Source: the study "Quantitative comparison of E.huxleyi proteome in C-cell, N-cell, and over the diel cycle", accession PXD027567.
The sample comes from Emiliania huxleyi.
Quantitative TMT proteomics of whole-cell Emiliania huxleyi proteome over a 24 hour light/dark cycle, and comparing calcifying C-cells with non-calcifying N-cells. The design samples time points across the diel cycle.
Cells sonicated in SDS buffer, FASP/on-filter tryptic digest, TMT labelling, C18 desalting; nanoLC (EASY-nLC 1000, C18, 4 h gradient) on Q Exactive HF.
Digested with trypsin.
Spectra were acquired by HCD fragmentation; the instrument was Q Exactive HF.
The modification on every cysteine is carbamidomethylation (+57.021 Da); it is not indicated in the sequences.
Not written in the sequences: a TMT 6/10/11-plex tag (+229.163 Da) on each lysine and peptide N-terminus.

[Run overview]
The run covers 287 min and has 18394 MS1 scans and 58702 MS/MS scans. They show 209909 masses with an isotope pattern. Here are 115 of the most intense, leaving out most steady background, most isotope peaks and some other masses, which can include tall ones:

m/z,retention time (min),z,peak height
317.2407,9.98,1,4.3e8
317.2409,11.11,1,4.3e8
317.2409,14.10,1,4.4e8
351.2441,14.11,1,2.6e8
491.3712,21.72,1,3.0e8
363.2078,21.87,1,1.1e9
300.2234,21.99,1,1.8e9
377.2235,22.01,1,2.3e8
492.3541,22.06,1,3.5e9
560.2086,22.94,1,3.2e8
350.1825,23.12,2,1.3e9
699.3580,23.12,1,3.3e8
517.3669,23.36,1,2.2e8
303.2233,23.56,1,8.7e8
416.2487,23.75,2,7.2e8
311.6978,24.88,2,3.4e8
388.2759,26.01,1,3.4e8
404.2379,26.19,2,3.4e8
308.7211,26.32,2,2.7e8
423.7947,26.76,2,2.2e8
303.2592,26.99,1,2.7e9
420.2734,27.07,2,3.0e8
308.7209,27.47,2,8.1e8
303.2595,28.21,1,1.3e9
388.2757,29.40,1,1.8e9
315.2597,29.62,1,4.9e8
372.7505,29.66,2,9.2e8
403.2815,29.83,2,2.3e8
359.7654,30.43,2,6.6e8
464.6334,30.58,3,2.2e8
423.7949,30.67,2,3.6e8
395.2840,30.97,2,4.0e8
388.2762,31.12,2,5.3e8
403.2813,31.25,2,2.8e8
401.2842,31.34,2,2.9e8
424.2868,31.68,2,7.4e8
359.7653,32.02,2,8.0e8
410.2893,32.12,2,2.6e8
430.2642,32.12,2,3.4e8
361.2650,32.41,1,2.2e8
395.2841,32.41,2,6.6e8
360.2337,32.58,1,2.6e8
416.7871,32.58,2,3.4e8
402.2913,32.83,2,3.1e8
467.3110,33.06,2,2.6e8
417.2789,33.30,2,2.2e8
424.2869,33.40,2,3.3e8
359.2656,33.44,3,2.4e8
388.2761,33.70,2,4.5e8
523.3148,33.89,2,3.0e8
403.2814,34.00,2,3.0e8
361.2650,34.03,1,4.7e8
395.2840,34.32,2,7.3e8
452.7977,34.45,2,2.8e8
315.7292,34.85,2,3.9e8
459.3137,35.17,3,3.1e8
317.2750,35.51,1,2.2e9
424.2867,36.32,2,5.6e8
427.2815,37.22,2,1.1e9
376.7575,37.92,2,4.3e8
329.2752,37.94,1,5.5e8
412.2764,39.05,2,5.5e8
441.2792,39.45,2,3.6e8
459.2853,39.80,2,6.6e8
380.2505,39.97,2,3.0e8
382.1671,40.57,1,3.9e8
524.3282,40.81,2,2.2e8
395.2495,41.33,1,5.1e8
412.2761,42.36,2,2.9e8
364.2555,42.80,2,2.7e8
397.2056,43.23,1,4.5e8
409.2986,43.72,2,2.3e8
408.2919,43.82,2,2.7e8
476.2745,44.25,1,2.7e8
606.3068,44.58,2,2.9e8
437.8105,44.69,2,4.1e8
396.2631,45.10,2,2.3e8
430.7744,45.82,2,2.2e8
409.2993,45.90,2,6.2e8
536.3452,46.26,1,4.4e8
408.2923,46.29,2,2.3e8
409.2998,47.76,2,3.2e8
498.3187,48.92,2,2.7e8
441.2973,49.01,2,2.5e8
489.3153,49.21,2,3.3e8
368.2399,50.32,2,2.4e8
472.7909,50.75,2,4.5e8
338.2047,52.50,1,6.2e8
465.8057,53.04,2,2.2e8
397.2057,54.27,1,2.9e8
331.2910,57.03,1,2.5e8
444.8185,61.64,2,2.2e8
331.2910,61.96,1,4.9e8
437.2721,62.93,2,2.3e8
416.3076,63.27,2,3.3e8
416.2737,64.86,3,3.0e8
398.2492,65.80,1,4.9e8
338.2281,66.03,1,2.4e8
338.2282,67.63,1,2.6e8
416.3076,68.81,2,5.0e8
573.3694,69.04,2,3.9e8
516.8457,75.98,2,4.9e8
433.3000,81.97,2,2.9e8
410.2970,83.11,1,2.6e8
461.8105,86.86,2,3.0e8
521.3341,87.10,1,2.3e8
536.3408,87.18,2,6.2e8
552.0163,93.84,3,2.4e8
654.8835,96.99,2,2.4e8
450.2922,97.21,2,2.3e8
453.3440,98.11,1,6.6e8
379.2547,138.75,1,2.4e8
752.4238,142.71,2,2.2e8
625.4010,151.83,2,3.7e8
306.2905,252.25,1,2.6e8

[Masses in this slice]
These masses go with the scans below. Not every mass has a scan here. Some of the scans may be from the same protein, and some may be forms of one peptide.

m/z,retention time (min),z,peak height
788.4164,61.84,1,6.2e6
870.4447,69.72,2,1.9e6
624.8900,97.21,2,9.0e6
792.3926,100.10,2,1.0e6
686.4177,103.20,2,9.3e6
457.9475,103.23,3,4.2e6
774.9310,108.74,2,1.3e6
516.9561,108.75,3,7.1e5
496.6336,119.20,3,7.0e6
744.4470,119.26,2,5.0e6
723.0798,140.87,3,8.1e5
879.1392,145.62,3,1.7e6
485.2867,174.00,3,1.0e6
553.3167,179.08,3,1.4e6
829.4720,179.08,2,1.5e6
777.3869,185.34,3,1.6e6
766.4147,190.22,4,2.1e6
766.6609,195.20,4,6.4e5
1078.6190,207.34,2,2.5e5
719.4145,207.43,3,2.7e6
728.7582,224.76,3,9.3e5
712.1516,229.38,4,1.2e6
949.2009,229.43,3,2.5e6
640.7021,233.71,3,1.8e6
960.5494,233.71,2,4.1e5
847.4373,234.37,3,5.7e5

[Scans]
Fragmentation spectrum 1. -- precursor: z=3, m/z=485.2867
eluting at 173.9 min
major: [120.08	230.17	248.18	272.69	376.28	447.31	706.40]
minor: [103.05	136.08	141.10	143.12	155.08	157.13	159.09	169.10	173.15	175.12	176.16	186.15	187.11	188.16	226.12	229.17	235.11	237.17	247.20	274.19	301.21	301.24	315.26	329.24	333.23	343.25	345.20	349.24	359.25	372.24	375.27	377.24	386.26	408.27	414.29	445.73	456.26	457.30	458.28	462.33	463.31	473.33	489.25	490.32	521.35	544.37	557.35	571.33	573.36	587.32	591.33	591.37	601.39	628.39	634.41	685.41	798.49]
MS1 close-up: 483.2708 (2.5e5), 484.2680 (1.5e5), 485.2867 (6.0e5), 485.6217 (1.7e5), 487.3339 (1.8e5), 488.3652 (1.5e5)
Peak annotations: y1 +K 376.28 | y2 +A 447.31 | y3 +P 544.37 | y3^2+ 272.69 | y4 +G 601.39 | b1 +F 377.24 | b2 +L 490.32 | b3 +T 591.37 | b4 +D 706.40 | y1-NH3 359.25 | b3-H2O 573.36 | a1 349.24 | a2 462.33 | int. PA-CO 141.10 | int. GP 155.08 | int. PA 169.10 | int. GPA 226.12 | immonium F 120.08 | whole tag 230.17
Rank 1: FLTDFGPAK 0.98
Source protein: protochlorophyllide reductase (EMIHUDRAFT_113752, R1F2V3)

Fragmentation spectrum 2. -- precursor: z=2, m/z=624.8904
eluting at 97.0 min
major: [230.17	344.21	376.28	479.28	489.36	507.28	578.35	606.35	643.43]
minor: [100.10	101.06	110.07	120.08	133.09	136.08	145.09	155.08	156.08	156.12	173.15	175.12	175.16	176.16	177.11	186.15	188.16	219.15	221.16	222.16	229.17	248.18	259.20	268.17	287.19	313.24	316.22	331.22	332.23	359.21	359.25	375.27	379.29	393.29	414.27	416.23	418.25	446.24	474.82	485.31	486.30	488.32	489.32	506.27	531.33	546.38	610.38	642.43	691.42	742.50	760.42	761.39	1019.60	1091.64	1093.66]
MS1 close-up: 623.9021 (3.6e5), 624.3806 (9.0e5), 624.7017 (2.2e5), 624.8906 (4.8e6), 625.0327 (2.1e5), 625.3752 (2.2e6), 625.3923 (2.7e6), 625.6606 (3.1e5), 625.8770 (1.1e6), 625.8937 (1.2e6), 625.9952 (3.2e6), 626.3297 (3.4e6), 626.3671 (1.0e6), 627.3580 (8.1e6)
Peak annotations: y1 +K 376.28 | y2 +I 489.36 | y3 +G 546.38 | y4 +P 643.43 | y5 +V 742.50 | b1 +G 287.19 | b2 +G 344.21 | b3 +Y 507.28 | b4 +V 606.35 | b6 +PG 760.42 | y1-NH3 359.25 | a1 259.20 | a2 316.22 | a3 479.28 | a4 578.35 | int. PG 155.08 | int. PGI 268.17 | immonium Y 136.08 | whole tag 230.17
Rank 1: GGYVPGIK 0.99
Source protein: Pyruvate dehydrogenase E1 component subunit alpha (EMIHUDRAFT_359239, R1BDS5)

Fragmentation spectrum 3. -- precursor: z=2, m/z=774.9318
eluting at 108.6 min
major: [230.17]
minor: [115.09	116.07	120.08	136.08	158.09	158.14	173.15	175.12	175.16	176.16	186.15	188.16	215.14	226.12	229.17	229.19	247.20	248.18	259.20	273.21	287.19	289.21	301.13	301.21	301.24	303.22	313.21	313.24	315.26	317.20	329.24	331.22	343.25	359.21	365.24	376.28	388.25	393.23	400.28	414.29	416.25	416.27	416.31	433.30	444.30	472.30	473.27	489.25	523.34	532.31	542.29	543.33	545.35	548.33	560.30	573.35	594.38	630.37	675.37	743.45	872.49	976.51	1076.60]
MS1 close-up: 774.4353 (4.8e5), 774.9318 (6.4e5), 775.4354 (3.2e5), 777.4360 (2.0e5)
Peak annotations: y1 +K 376.28 | y2 +G 433.30 | y3 +D 548.33 | y7 976.51 | b1 +T 331.22 | b2 +L 444.30 | b3 +E 573.35 | b4 +G 630.37 | b5 +L 743.45 | b6 +E 872.49 | y2-NH3 416.27 | a1 303.22 | a2 416.31 | a3 545.35 | whole tag 230.17
Rank 1: TLEGLEEDGK 0.99
Source protein: protochlorophyllide reductase (EMIHUDRAFT_113752, R1F2V3)

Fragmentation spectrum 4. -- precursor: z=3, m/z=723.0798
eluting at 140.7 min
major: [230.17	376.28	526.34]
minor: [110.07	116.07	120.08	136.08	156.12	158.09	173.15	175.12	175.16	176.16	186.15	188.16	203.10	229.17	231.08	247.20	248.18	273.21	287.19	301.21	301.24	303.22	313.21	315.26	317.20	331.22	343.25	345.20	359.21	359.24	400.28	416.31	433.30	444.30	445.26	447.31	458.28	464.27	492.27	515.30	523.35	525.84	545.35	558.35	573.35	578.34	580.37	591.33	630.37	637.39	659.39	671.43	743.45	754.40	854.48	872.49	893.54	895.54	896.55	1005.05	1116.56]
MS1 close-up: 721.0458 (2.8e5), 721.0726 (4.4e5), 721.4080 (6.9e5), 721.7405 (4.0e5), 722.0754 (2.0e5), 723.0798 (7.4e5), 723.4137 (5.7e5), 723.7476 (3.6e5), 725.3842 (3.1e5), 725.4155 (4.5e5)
Relative to scan 3, the neutral mass is about 618.37 Da heavier. The peaks in common include that scan's b1, b2, b3, b4, b5, b6 and y1.
Peak annotations: y1 +K 376.28 | y2 +F 523.35 | y3 +G 580.37 | y4 +G 637.39 | y6^2+ +GK 526.34 | b1 +T 331.22 | b2 +L 444.30 | b3 +E 573.35 | b4 +G 630.37 | b5 +L 743.45 | b6 +E 872.49 | b8 +ED 1116.56 | b6-H2O 854.48 | a1 303.22 | a2 416.31 | a3 545.35 | immonium F 120.08 | whole tag 230.17
Rank 1: TLEGLEEDGKGGFK 0.99
Source protein: protochlorophyllide reductase (EMIHUDRAFT_113752, R1F2V3)

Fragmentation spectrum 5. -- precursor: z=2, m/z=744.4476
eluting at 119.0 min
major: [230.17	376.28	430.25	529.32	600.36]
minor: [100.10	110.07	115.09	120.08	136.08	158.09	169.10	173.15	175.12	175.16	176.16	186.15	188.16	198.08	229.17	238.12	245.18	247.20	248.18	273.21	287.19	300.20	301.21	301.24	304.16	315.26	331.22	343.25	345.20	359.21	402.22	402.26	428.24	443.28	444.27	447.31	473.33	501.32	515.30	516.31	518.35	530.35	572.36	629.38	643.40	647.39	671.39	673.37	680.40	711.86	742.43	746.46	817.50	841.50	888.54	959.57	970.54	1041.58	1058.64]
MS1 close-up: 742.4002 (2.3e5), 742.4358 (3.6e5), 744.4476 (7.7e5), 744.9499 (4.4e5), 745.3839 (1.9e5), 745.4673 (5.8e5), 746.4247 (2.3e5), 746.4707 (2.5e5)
Peak annotations: y1 +K 376.28 | y2 +A 447.31 | y3 +A 518.35 | y4 +E 647.39 | y5 +V 746.46 | y6 +A 817.50 | y7 +A 888.54 | y8 +A 959.57 | y9 +V 1058.64 | b1 +A 301.21 | b2 +E 430.25 | b3 +V 529.32 | b4 +A 600.36 | b5 +A 671.39 | b6 +A 742.43 | b7 +V 841.50 | b8 +E 970.54 | b9 +A 1041.58 | y4-H2O 629.38 | a1 273.21 | a2 402.26 | a3 501.32 | a4 572.36 | a5 643.40 | whole tag 230.17
Rank 1: AEVAAAVEAAK 0.99
Source protein: Pyruvate dehydrogenase E1 component subunit alpha (EMIHUDRAFT_359239, R1BDS5)

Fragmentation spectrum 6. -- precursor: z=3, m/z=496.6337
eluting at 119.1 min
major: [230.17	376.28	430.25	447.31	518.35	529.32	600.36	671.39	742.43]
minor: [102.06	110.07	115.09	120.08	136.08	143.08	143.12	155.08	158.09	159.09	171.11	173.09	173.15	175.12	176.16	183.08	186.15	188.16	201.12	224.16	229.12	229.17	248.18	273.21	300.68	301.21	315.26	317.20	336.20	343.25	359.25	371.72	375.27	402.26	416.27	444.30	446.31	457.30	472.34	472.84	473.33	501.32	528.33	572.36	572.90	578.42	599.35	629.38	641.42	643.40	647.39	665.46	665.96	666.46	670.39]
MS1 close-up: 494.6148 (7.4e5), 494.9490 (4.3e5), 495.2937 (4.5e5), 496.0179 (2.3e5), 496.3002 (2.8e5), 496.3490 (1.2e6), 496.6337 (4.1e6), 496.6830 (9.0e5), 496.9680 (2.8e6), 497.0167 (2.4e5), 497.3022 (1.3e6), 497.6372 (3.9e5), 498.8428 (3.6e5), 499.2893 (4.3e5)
Same neutral mass as scan 5, at another charge and at about the same time. The peaks in common include scan 5's b3, b4, b5, b6, y1, y2, y3 and y4.
Peak annotations: y1 +K 376.28 | y2 +A 447.31 | y2^2+ 224.16 | y3 +A 518.35 | y4 +E 647.39 | b1 +A 301.21 | b2 +E 430.25 | b3 +V 529.32 | b4 +A 600.36 | b5 +A 671.39 | b6 +A 742.43 | y1-NH3 359.25 | y4-H2O 629.38 | a1 273.21 | a2 402.26 | a3 501.32 | a4 572.36 | a5 643.40 | int. AA-CO 115.09 | int. AA 143.08 | int. VA-CO 143.12 | int. VA 171.11 | int. EV-CO 201.12 | int. EV 229.12 | immonium E 102.06 | whole tag 230.17
Rank 1: AEVAAAVEAAK 0.99
Source protein: Pyruvate dehydrogenase E1 component subunit alpha (EMIHUDRAFT_359239, R1BDS5)

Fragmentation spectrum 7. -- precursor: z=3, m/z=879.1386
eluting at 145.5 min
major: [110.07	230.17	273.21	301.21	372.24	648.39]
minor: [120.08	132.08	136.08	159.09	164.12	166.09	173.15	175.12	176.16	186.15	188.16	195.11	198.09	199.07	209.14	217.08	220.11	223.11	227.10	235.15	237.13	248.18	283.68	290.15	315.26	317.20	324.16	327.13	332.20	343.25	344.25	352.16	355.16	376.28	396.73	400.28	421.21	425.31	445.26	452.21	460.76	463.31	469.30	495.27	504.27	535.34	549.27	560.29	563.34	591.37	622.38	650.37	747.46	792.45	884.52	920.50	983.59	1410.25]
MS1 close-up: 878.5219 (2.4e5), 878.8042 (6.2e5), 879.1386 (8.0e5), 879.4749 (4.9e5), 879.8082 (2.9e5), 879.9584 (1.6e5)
Peak annotations: y1 +K 376.28 | y2 +S 463.31 | y3 +Q 591.37 | y4 +G 648.39 | y5 +V 747.46 | y6 +H 884.52 | y7 +V 983.59 | b1 +A 301.21 | b2 +A 372.24 | b3 +P 469.30 | b6 +PPE 792.45 | b7 +Q 920.50 | a1 273.21 | a2 344.25 | int. PP 195.11 | int. SE-H2O 199.07 | int. VH-CO 209.14 | int. SE 217.08 | int. PE 227.10 | int. VH 237.13 | int. PPE 324.16 | int. DVH 352.16 | int. PEQ 355.16 | int. PPPE 421.21 | int. PPEQ 452.21 | int. PPPEQ 549.27 | immonium H 110.07 | immonium W 159.09 | whole tag 230.17
Rank 1: AAPPPEQSELWTDVHVGQSK via the M+1 peak 0.99
Source protein: Pyruvate dehydrogenase E1 component subunit alpha (EMIHUDRAFT_359239, R1BDS5)

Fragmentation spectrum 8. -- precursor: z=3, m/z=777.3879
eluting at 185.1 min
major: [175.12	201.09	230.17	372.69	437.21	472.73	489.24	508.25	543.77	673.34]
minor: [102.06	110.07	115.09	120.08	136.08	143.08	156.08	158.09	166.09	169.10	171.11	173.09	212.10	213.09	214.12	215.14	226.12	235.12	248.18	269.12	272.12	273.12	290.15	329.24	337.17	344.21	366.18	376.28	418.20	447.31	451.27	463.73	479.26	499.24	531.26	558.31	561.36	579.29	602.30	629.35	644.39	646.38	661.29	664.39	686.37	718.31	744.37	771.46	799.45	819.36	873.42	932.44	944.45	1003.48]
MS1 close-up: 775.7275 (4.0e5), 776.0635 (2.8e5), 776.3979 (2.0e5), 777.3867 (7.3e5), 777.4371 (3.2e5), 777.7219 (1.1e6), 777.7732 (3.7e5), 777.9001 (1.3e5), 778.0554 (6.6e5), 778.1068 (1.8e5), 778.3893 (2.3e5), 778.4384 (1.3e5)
Peak annotations: y1 +R 175.12 | y2 +D 290.15 | y4 +GA 418.20 | y5 +A 489.24 | y7 +GD 661.29 | y8 +G 718.31 | y9 +T 819.36 | y10 +I 932.44 | y11 +A 1003.48 | b3 +EGD 531.26 | b4 +A 602.30 | b5 +A 673.34 | b6 +A 744.37 | b7 +E 873.42 | b8 +A 944.45 | y1-NH3 158.09 | y2-NH3 273.12 | int. AAA 214.12 | int. AAE 272.12 | immonium E 102.06 | whole tag 230.17
Rank 1: EGDAAAEAAAAAVAITGGDAGADR 0.99
Source protein: protochlorophyllide reductase (EMIHUDRAFT_113752, R1F2V3)

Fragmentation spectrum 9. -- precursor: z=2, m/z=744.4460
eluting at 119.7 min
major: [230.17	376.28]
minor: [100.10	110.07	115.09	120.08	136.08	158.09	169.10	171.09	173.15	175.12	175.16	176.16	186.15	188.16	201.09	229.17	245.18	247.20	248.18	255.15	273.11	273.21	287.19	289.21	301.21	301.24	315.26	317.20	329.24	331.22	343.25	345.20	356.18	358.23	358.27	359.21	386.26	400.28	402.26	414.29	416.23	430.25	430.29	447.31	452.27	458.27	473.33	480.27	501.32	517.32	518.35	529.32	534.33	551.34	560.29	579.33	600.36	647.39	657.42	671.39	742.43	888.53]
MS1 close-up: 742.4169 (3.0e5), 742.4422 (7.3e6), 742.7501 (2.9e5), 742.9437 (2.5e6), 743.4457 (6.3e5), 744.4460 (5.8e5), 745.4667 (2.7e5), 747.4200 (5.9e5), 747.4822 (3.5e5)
Same neutral mass as scan 6, at another charge. Shared peaks include that scan's b3, b4, b5, b6, y1, y2, y3 and y4.
Peak annotations: y1 +K 376.28 | y2 +A 447.31 | y3 +A 518.35 | y4 +E 647.39 | y7 +AAV 888.53 | b1 +A 301.21 | b2 +E 430.25 | b3 +V 529.32 | b4 +A 600.36 | b5 +A 671.39 | b6 +A 742.43 | y1-H2O 358.27 | y2-NH3 430.29 | a1 273.21 | a2 402.26 | a3 501.32 | whole tag 230.17
Rank 1: AEVAAAVEAAK 0.99
Source protein: Pyruvate dehydrogenase E1 component subunit alpha (EMIHUDRAFT_359239, R1BDS5)

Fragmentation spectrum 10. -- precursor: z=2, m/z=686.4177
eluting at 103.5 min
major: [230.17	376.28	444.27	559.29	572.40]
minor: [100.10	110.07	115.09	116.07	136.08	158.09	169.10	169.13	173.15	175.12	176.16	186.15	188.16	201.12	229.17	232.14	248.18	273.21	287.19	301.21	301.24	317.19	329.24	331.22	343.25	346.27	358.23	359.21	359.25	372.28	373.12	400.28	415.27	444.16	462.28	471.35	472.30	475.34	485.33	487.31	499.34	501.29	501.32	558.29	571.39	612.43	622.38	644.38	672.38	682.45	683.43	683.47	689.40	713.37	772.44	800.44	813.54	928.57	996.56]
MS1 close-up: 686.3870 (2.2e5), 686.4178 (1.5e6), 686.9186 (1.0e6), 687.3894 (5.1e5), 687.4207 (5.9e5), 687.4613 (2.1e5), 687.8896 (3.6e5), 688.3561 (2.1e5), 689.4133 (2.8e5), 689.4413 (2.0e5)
Peak annotations: y1 +K 376.28 | y2 +V 475.34 | y3 +P 572.40 | y5 +LQ 813.54 | y6 +D 928.57 | b1 +V 329.24 | b2 +D 444.27 | b3 +D 559.29 | b4 +L 672.38 | b5 +Q 800.44 | b7 +PV 996.56 | y1-NH3 359.25 | y4-H2O 682.45 | y4-NH3 683.43 | a1 301.24 | a4 644.38 | a5 772.44 | whole tag 230.17
Rank 1: VDDLQPVK 0.99
Source protein: Glutamine amidotransferase type-2 domain-containing protein (EMIHUDRAFT_455983, R1DCP0)

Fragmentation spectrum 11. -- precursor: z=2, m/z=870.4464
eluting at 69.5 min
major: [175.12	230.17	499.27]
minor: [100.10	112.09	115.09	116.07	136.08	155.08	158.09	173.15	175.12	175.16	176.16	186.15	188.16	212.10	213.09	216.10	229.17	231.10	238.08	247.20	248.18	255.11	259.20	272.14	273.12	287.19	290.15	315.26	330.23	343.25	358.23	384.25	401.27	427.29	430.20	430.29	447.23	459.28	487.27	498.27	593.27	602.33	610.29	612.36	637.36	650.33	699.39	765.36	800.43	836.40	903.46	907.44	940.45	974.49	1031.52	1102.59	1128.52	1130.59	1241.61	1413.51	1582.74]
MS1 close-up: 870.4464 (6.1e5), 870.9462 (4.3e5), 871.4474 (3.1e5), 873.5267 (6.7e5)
Peak annotations: y1 +R 175.12 | y4 +GTN 447.23 | y5 +Y 610.29 | y9 940.45 | y11 +ST 1128.52 | y12 +I 1241.61 | b1 +G 287.19 | b2 +P 384.25 | b3 +D 499.27 | b4 +I 612.36 | b5 +S 699.39 | b6 +T 800.43 | b8 +SS 974.49 | b9 +G 1031.52 | b10 +V 1130.59 | y1-NH3 158.09 | y2-NH3 272.14 | y4-NH3 430.20 | y5-NH3 593.27 | y8-NH3 836.40 | a1 259.20 | a10 1102.59 | int. PD 213.09 | int. TN 216.10 | int. GTN-H2O 255.11 | int. GTN 273.12 | immonium R-NH3 112.09 | immonium Y 136.08 | whole tag 230.17
Rank 1: GPDISTSSGVYGTNR 0.99
Source protein: Pyruvate dehydrogenase E1 component subunit alpha (EMIHUDRAFT_359239, R1BDS5)

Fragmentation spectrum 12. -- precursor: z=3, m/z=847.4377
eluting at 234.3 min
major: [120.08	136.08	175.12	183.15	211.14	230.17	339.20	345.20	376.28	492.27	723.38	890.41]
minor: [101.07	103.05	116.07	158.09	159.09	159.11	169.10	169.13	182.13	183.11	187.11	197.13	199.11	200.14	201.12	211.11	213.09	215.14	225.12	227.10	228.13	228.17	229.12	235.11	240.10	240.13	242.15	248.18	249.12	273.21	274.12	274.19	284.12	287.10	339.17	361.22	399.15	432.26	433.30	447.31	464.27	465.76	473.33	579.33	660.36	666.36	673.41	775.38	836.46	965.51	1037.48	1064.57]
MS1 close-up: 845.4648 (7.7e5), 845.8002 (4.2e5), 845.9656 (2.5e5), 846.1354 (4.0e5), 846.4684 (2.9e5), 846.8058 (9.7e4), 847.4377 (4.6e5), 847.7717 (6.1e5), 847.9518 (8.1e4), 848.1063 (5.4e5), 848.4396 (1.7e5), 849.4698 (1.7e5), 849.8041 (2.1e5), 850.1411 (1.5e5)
Peak annotations: y1 +R 175.12 | y2 +V 274.19 | y3 +S 361.22 | y4 +A 432.26 | y5 +F 579.33 | y6 +S 666.36 | y7 +G 723.38 | y8 +L 836.46 | y9 +E 965.51 | y10 +V 1064.57 | b1 +D 345.20 | b2 +F 492.27 | b4 +PA 660.36 | b5 +D 775.38 | b6 +D 890.41 | b7 +F 1037.48 | y1-NH3 158.09 | a2 464.27 | int. SV-CO 159.11 | int. PA 169.10 | int. PL-CO 183.15 | int. SV 187.11 | int. TP 199.11 | int. QV-CO 200.14 | int. VE-CO 201.12 | int. VE-H2O 211.11 | int. PL 211.14 | int. QV 228.13 | int. VE 229.12 | int. SF 235.11 | int. LQ 242.15 | int. FT 249.12 | int. PAD 284.12 | int. PLQ 339.20 | int. PADD 399.15 | immonium Q 101.07 | immonium F 120.08 | whole tag 230.17
Rank 1: DFPADDFTPLQVELGSFASVR 0.99
Source protein: protochlorophyllide reductase (EMIHUDRAFT_113752, R1F2V3)

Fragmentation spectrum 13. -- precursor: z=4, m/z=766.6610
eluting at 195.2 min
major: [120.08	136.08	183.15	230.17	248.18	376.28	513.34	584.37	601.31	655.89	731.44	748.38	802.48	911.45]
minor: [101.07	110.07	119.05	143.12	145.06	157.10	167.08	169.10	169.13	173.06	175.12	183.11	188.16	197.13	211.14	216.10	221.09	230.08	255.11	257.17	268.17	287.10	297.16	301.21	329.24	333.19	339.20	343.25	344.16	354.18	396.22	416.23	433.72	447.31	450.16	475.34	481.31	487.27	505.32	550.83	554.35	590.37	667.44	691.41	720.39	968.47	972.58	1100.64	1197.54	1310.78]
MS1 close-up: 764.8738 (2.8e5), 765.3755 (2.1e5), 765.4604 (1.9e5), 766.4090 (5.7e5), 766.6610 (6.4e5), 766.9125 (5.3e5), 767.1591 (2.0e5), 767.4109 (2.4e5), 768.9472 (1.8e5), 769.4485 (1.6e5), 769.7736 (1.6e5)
Peak annotations: y1 +K 376.28 | y2 +H 513.34 | y2^2+ 257.17 | y3 +A 584.37 | y4 +F 731.44 | y5 +A 802.48 | y5^3+ 268.17 | y7 +GI 972.58 | y9 +GA 1100.64 | y9^2+ 550.83 | y11 +PL 1310.78 | y11^2+ 655.89 | y12^2+ +A 691.41 | b1 +A 301.21 | b2 +D 416.23 | b3 +A 487.27 | b4 +N 601.31 | b5 +F 748.38 | b6 +Y 911.45 | b7 +G 968.47 | b10 +GN(deam)G 1197.54 | a5 720.39 | int. GS 145.06 | int. VG 157.10 | int. AP 169.10 | int. GN(deam) 173.06 | int. PL-CO 183.15 | int. PL 211.14 | int. SQ 216.10 | int. YG 221.09 | int. GGN(deam) 230.08 | int. GGN(deam)G 287.10 | int. QAP 297.16 | int. APLG 339.20 | int. GSQA 344.16 | int. PLGAG 396.22 | immonium Q 101.07 | immonium H 110.07 | immonium F 120.08 | immonium Y 136.08 | whole tag 230.17
Rank 1: ADANFYGGN(deam)GIVGSQAPLGAGIAFAHK via the M+1 peak 0.90
Source protein: Pyruvate dehydrogenase E1 component subunit alpha (EMIHUDRAFT_359239, R1BDS5)

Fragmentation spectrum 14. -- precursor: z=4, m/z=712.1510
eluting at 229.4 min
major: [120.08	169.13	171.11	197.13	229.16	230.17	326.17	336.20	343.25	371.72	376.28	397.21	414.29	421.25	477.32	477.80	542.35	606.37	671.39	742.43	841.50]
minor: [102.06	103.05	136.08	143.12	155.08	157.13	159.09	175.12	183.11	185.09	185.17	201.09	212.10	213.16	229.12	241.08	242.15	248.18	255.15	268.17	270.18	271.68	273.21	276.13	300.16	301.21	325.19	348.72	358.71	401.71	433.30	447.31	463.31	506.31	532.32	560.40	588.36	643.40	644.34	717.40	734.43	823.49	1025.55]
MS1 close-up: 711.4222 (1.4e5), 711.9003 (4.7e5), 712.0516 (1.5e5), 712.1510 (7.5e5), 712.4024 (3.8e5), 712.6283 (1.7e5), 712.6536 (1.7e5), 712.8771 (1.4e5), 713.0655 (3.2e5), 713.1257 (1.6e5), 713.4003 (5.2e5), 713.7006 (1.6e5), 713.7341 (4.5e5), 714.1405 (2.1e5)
Peak annotations: y1 +K 376.28 | y2 +T 477.32 | y3 +E 606.37 | y4 +Q 734.43 | y7 +GSF 1025.55 | b1 +L 343.25 | b2 +A 414.29 | b3 +Q 542.35 | b4 +E 671.39 | b5 +A 742.43 | b6 +V 841.50 | y3-H2O 588.36 | y4-NH3 717.40 | y4-H2O^2+ 358.71 | b6-H2O 823.49 | a4 643.40 | int. AV-CO 143.12 | int. VP-CO 169.13 | int. AV 171.11 | int. VL-CO 185.17 | int. VP 197.13 | int. EA 201.09 | int. VL 213.16 | int. VE 229.12 | int. LGA 242.15 | int. AVP 268.17 | int. VLG 270.18 | int. FQ 276.13 | int. EAV 300.16 | int. GAVP 325.19 | int. PVE 326.17 | int. PVEA 397.21 | immonium E 102.06 | immonium F 120.08 | whole tag 230.17
Rank 1: LAQEAVLGAVPVEAIEGSFQETK via the M+1 peak 0.99
Source protein: protochlorophyllide reductase (EMIHUDRAFT_113752, R1F2V3)

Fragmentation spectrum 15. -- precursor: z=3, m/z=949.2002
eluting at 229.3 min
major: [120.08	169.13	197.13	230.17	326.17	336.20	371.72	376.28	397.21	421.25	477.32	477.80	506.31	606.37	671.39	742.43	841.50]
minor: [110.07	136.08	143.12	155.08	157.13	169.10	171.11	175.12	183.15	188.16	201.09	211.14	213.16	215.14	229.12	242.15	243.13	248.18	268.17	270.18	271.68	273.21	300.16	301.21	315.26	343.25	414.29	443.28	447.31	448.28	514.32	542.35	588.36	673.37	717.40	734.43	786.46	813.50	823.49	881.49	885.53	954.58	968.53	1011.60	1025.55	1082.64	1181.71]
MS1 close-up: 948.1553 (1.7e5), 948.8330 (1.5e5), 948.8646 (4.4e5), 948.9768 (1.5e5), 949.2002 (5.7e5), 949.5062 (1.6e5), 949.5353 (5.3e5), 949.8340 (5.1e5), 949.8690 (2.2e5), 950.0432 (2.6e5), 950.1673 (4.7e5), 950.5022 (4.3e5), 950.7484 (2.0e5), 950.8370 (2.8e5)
Peak annotations: y1 +K 376.28 | y2 +T 477.32 | y3 +E 606.37 | y4 +Q 734.43 | y5 +F 881.49 | y6 +S 968.53 | y7 +G 1025.55 | b1 +L 343.25 | b2 +A 414.29 | b3 +Q 542.35 | b4 +E 671.39 | b5 +A 742.43 | b6 +V 841.50 | b7 +L 954.58 | b8 +G 1011.60 | b9 +A 1082.64 | b10 +V 1181.71 | y3-H2O 588.36 | y4-NH3 717.40 | b6-H2O 823.49 | a1 315.26 | a6 813.50 | int. AV-CO 143.12 | int. VP-CO 169.13 | int. AV 171.11 | int. VP 197.13 | int. EA 201.09 | int. VL 213.16 | int. IE-CO 215.14 | int. VE 229.12 | int. LGA 242.15 | int. IE 243.13 | int. AVP 268.17 | int. VLG 270.18 | int. EAV 300.16 | int. PVE 326.17 | int. PVEA 397.21 | immonium F 120.08 | whole tag 230.17
Rank 1: LAQEAVLGAVPVEAIEGSFQETK via the M+1 peak 0.99
Source protein: protochlorophyllide reductase (EMIHUDRAFT_113752, R1F2V3)

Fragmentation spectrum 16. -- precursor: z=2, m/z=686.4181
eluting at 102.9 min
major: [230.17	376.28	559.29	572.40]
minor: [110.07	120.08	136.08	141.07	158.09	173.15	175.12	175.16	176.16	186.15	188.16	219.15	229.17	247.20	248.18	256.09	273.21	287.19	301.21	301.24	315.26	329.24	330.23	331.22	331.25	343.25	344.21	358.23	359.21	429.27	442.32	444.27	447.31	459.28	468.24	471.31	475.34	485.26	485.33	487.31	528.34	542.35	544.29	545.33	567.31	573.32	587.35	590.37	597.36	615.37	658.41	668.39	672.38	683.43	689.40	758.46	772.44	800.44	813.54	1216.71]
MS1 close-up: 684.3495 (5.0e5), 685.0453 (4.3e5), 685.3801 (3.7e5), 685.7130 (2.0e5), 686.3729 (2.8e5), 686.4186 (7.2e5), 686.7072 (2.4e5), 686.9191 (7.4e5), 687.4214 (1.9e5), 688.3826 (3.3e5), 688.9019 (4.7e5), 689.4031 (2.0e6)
The same precursor as scan 10. Recurring here: that scan's b2, b3, b4, b5, y1, y2, y3 and y5.
Peak annotations: y1 +K 376.28 | y2 +V 475.34 | y3 +P 572.40 | y5 +LQ 813.54 | b1 +V 329.24 | b2 +D 444.27 | b3 +D 559.29 | b4 +L 672.38 | b5 +Q 800.44 | y4-NH3 683.43 | a1 301.24 | a5 772.44 | whole tag 230.17
Rank 1: VDDLQPVK 0.99
Source protein: Glutamine amidotransferase type-2 domain-containing protein (EMIHUDRAFT_455983, R1DCP0)

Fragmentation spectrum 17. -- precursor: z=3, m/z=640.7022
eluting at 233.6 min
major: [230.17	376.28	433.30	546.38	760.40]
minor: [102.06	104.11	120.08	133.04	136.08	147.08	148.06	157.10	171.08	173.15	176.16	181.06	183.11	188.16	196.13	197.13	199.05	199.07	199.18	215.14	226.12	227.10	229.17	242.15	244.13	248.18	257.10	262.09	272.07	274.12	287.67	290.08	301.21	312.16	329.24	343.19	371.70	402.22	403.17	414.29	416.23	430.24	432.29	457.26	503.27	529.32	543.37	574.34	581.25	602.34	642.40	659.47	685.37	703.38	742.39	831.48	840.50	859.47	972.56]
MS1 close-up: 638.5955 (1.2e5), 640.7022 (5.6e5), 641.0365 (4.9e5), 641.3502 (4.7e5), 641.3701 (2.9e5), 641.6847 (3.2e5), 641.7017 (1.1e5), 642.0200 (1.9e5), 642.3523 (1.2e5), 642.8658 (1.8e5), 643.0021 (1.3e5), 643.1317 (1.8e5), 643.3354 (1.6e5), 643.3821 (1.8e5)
Peak annotations: y1 +K 376.28 | y2 +G 433.30 | y3 +L 546.38 | y4 +L 659.47 | b2 +GD 402.22 | b3 +T 503.27 | b4 +V 602.34 | b5 +T 703.38 | b6 +G 760.40 | b7 +V 859.47 | b8 +L 972.56 | b5-H2O 685.37 | b6-H2O 742.39 | a4 574.34 | a7 831.48 | int. GV 157.10 | int. CE-CO 262.09 | int. CE-H2O 272.07 | int. LC 274.12 | int. CE 290.08 | int. LCE 403.17 | immonium E 102.06 | immonium C(cam) 133.04 | whole tag 230.17
Rank 1: GDTVTGVLCELLGK 0.99
Source protein: Pyruvate dehydrogenase E1 component subunit alpha (EMIHUDRAFT_359239, R1BDS5)

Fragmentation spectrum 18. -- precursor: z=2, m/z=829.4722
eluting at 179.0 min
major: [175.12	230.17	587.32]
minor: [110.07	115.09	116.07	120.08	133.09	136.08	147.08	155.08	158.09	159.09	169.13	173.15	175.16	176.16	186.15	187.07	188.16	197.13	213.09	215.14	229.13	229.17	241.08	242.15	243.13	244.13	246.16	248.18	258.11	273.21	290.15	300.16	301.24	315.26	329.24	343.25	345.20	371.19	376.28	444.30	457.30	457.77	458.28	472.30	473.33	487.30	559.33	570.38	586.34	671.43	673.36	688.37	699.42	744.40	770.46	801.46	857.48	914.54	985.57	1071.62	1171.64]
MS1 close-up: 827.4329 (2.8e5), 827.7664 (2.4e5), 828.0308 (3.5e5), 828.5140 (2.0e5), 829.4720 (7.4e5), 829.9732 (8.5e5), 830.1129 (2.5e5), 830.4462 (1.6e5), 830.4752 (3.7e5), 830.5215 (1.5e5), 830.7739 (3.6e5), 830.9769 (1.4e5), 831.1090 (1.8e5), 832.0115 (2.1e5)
Peak annotations: y1 +R 175.12 | y2 +A 246.16 | y4 +LQ 487.30 | y6 +GE 673.36 | y7 +A 744.40 | y8 +L 857.48 | y10 +TL 1071.62 | b1 +I 343.25 | b2 +E 472.30 | b3 +D 587.32 | b4 +T 688.37 | b5 +L 801.46 | b6 +L 914.54 | b7 +A 985.57 | b9 +GE 1171.64 | y1-NH3 158.09 | y2-NH3 229.13 | a1 315.26 | a2 444.30 | a3 559.33 | int. LAG 242.15 | int. AGE 258.11 | int. GEL 300.16 | int. ELQ 371.19 | whole tag 230.17
Rank 1: IEDTLLAGELQAR 0.99
Source protein: protochlorophyllide reductase (EMIHUDRAFT_113752, R1F2V3)

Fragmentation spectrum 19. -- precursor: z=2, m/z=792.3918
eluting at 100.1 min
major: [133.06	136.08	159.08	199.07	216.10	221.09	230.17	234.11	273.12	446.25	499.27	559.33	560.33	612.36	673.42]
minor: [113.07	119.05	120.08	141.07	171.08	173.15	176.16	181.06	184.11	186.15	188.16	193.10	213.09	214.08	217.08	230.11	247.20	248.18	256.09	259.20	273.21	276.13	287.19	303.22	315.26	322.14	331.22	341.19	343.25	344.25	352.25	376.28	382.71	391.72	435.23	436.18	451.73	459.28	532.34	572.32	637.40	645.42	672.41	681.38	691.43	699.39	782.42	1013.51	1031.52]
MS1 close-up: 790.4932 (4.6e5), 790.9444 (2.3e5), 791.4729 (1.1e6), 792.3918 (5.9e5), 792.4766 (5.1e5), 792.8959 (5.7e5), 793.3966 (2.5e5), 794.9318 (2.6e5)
Relative to scan 11, the neutral mass is about 156.11 Da lighter. Recurring here: that scan's b1, b3, b4, b5 and b9.
Peak annotations: y1 +N 133.06 | y2 +T 234.11 | b1 +G 287.19 | b3 +PD 499.27 | b4 +I 612.36 | b5 +S 699.39 | b9 1031.52 | y2-H2O 216.10 | y2-NH3 217.08 | y3-H2O 273.12 | y4-H2O 436.18 | b5-H2O 681.38 | b6-H2O 782.42 | b9-H2O 1013.51 | a1 259.20 | int. GT-H2O 141.07 | int. GT 159.08 | int. YG-CO 193.10 | int. PD 213.09 | int. YG 221.09 | int. YGT 322.14 | immonium Y 136.08 | whole tag 230.17
Rank 1: GPDISTSSGVYGTN 0.99
Source protein: Pyruvate dehydrogenase E1 component subunit alpha (EMIHUDRAFT_359239, R1BDS5)

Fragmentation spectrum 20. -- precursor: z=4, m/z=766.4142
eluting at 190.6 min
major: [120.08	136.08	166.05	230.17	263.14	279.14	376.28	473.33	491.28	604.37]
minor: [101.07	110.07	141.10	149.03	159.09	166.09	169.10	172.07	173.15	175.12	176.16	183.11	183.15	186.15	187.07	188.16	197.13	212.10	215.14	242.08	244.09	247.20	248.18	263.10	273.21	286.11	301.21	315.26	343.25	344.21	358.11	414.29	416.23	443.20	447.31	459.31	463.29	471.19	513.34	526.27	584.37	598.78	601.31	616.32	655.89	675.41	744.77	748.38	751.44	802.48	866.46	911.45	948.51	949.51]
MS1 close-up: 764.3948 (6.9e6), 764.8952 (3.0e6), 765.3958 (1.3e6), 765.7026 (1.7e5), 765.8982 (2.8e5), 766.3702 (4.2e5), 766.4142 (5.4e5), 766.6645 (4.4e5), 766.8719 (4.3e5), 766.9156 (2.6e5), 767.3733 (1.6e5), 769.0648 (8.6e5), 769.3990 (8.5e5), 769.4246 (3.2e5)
Peak annotations: y1 +K 376.28 | y2 +H 513.34 | y3 +A 584.37 | y5 +AF 802.48 | y11^2+ 655.89 | b1 +A 301.21 | b2 +D 416.23 | b4 +AN 601.31 | b5 +F 748.38 | b6 +Y 911.45 | a1 273.21 | int. GGNG 286.11 | immonium Q 101.07 | immonium H 110.07 | immonium F 120.08 | immonium Y 136.08 | whole tag 230.17
Rank 1: ADANFYGGNGIVGSQAPLGAGIAFAHK via the M+1 peak 0.90
Source protein: Pyruvate dehydrogenase E1 component subunit alpha (EMIHUDRAFT_359239, R1BDS5)

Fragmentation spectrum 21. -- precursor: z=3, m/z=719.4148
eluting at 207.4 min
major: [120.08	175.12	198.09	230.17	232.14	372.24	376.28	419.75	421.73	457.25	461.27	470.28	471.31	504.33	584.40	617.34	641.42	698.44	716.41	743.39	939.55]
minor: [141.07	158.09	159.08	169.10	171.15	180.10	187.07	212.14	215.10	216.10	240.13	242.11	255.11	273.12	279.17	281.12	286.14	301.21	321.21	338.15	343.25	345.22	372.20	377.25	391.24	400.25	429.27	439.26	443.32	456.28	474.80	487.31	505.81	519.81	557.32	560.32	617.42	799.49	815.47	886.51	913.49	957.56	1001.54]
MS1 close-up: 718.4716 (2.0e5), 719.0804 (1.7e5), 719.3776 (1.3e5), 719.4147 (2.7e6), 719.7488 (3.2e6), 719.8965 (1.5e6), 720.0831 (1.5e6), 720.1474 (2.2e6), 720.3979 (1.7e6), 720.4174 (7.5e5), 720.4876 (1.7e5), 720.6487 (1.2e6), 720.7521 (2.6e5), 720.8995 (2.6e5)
Peak annotations: y1 +R 175.12 | y2 +G 232.14 | y3 +L 345.22 | y5 +NT 560.32 | y6 +G 617.34 | y7 +V 716.41 | y8 +V 815.47 | y9 +A 886.51 | y10 +D 1001.54 | b1 +A 301.21 | b2 +A 372.24 | b3 +V 471.31 | b4 +I 584.40 | b5 +G 641.42 | b6 +G 698.44 | b7 +T 799.49 | b9 +GT 957.56 | y1-NH3 158.09 | b9-H2O 939.55 | a3 443.32 | int. GT-H2O 141.07 | int. GT 159.08 | int. DA 187.07 | int. NT-H2O 198.09 | int. VD 215.10 | int. NT 216.10 | int. GNT-H2O 255.11 | int. GNT 273.12 | int. VDA 286.14 | whole tag 230.17
Rank 1: AAVIGGTGTVVDAVVGNTLGR 0.99
Source protein: protochlorophyllide reductase (EMIHUDRAFT_113752, R1F2V3)

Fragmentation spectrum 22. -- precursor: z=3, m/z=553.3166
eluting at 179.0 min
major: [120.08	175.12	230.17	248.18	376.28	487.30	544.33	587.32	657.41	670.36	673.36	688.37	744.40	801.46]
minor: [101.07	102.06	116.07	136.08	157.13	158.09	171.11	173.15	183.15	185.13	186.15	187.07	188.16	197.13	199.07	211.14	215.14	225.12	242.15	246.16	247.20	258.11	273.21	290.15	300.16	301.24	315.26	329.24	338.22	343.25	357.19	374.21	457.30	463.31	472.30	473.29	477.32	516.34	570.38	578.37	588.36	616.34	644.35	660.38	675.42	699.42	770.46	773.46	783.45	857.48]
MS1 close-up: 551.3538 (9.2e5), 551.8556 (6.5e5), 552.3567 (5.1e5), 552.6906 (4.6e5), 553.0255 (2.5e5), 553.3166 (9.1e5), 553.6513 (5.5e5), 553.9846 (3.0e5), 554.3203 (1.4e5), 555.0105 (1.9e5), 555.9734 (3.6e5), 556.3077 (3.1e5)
The same neutral mass as scan 18, at another charge and at about the same time. The peaks in common include scan 18's b4, b5, y1, y2, y4, y6, y7 and y8.
Peak annotations: y1 +R 175.12 | y2 +A 246.16 | y3 +Q 374.21 | y4 +L 487.30 | y5 +E 616.34 | y6 +G 673.36 | y7 +A 744.40 | y8 +L 857.48 | b1 +I 343.25 | b2 +E 472.30 | b3 +D 587.32 | b4 +T 688.37 | b5 +L 801.46 | y1-NH3 158.09 | y3-NH3 357.19 | b4-H2O 670.36 | b5-H2O 783.45 | a1 315.26 | a4 660.38 | a5 773.46 | int. LA-CO 157.13 | int. LA 185.13 | int. GE 187.07 | int. TL-H2O 197.13 | int. TL 215.14 | int. LQ 242.15 | int. AGE 258.11 | int. GEL 300.16 | immonium Q 101.07 | immonium E 102.06 | whole tag 230.17
Rank 1: IEDTLLAGELQAR 0.99
Source protein: protochlorophyllide reductase (EMIHUDRAFT_113752, R1F2V3)

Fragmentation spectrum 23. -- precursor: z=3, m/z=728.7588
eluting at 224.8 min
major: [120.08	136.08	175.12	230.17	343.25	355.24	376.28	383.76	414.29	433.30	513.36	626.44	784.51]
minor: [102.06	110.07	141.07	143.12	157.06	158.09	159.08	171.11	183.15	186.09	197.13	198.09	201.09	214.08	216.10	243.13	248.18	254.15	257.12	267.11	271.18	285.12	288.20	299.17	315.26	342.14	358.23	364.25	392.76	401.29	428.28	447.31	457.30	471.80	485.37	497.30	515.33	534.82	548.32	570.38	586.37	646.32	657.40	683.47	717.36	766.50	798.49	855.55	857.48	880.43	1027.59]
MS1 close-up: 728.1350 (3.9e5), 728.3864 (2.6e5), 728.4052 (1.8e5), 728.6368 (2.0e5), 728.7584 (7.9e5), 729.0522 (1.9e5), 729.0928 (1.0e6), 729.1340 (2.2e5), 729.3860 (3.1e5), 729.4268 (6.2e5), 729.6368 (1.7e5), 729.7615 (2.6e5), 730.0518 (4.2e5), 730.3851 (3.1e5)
Peak annotations: y1 +R 175.12 | y2 +L 288.20 | y3 +L 401.29 | y4 +N 515.33 | y5 +A 586.37 | y6 +A 657.40 | y8 +EA 857.48 | y10 +GL 1027.59 | b1 +L 343.25 | b2 +A 414.29 | b3 +V 513.36 | b4 +I 626.44 | b6 +TG 784.51 | b7 +A 855.55 | y1-NH3 158.09 | y2-NH3 271.18 | b6-H2O 766.50 | a1 315.26 | a3 485.37 | int. TG-H2O 141.07 | int. AV-CO 143.12 | int. TG 159.08 | int. AV 171.11 | int. AN 186.09 | int. GAS-H2O 198.09 | int. EA 201.09 | int. GAS 216.10 | int. LE 243.13 | int. AAN 257.12 | int. ANL 299.17 | immonium E 102.06 | whole tag 230.17
Rank 1: LAVITGASSGAGLEAAANLLR 0.99
Source protein: protochlorophyllide reductase (EMIHUDRAFT_113752, R1F2V3)

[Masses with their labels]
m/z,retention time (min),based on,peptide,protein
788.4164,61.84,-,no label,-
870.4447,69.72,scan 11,GPDISTSSGVYGTNR,Pyruvate dehydrogenase E1 component subunit alpha (R1BDS5)
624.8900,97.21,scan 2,GGYVPGIK,Pyruvate dehydrogenase E1 component subunit alpha (R1BDS5)
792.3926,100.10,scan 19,GPDISTSSGVYGTN,Pyruvate dehydrogenase E1 component subunit alpha (R1BDS5)
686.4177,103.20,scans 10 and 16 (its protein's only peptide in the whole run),VDDLQPVK,Glutamine amidotransferase type-2 domain-containing protein (R1DCP0) (rests on one peptide)
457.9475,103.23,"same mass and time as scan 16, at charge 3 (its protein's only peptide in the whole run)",VDDLQPVK,Glutamine amidotransferase type-2 domain-containing protein (R1DCP0) (rests on one peptide)
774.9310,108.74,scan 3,TLEGLEEDGK,protochlorophyllide reductase (R1F2V3)
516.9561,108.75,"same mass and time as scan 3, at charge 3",TLEGLEEDGK,protochlorophyllide reductase (R1F2V3)
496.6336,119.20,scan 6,AEVAAAVEAAK,Pyruvate dehydrogenase E1 component subunit alpha (R1BDS5)
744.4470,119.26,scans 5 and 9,AEVAAAVEAAK,Pyruvate dehydrogenase E1 component subunit alpha (R1BDS5)
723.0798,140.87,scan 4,TLEGLEEDGKGGFK,protochlorophyllide reductase (R1F2V3)
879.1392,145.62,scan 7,AAPPPEQSELWTDVHVGQSK via the M+1 peak,Pyruvate dehydrogenase E1 component subunit alpha (R1BDS5)
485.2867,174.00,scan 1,FLTDFGPAK,protochlorophyllide reductase (R1F2V3)
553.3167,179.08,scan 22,IEDTLLAGELQAR,protochlorophyllide reductase (R1F2V3)
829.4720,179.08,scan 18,IEDTLLAGELQAR,protochlorophyllide reductase (R1F2V3)
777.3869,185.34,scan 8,EGDAAAEAAAAAVAITGGDAGADR,protochlorophyllide reductase (R1F2V3)
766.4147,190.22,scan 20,ADANFYGGNGIVGSQAPLGAGIAFAHK via the M+1 peak,Pyruvate dehydrogenase E1 component subunit alpha (R1BDS5)
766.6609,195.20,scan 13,ADANFYGGN(deam)GIVGSQAPLGAGIAFAHK via the M+1 peak,Pyruvate dehydrogenase E1 component subunit alpha (R1BDS5)
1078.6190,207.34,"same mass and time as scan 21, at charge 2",AAVIGGTGTVVDAVVGNTLGR,protochlorophyllide reductase (R1F2V3)
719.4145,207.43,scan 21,AAVIGGTGTVVDAVVGNTLGR,protochlorophyllide reductase (R1F2V3)
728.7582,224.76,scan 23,LAVITGASSGAGLEAAANLLR,protochlorophyllide reductase (R1F2V3)
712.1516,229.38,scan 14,LAQEAVLGAVPVEAIEGSFQETK via the M+1 peak,protochlorophyllide reductase (R1F2V3)
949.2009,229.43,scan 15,LAQEAVLGAVPVEAIEGSFQETK via the M+1 peak,protochlorophyllide reductase (R1F2V3)
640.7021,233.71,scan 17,GDTVTGVLCELLGK,Pyruvate dehydrogenase E1 component subunit alpha (R1BDS5)
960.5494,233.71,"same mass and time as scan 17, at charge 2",GDTVTGVLCELLGK,Pyruvate dehydrogenase E1 component subunit alpha (R1BDS5)
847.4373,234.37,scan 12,DFPADDFTPLQVELGSFASVR,protochlorophyllide reductase (R1F2V3)

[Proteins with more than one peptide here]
- Scans 1, 3, 4, 8, 12, 14, 15, 18, 21, 22 and 23: 9 peptides of protochlorophyllide reductase (EMIHUDRAFT_113752, R1F2V3). These scans cover residues 18-26, 49-69, 93-113, 173-196, 251-264, 267-287, 291-313 and 336-348 of its 357 residues.
- Scans 2, 5, 6, 7, 9, 11, 13, 17, 19 and 20: 7 peptides of Pyruvate dehydrogenase E1 component subunit alpha (EMIHUDRAFT_359239, R1BDS5). These scans cover residues 102-115, 132-158, 222-229, 319-349 and 355-369 of its 369 residues.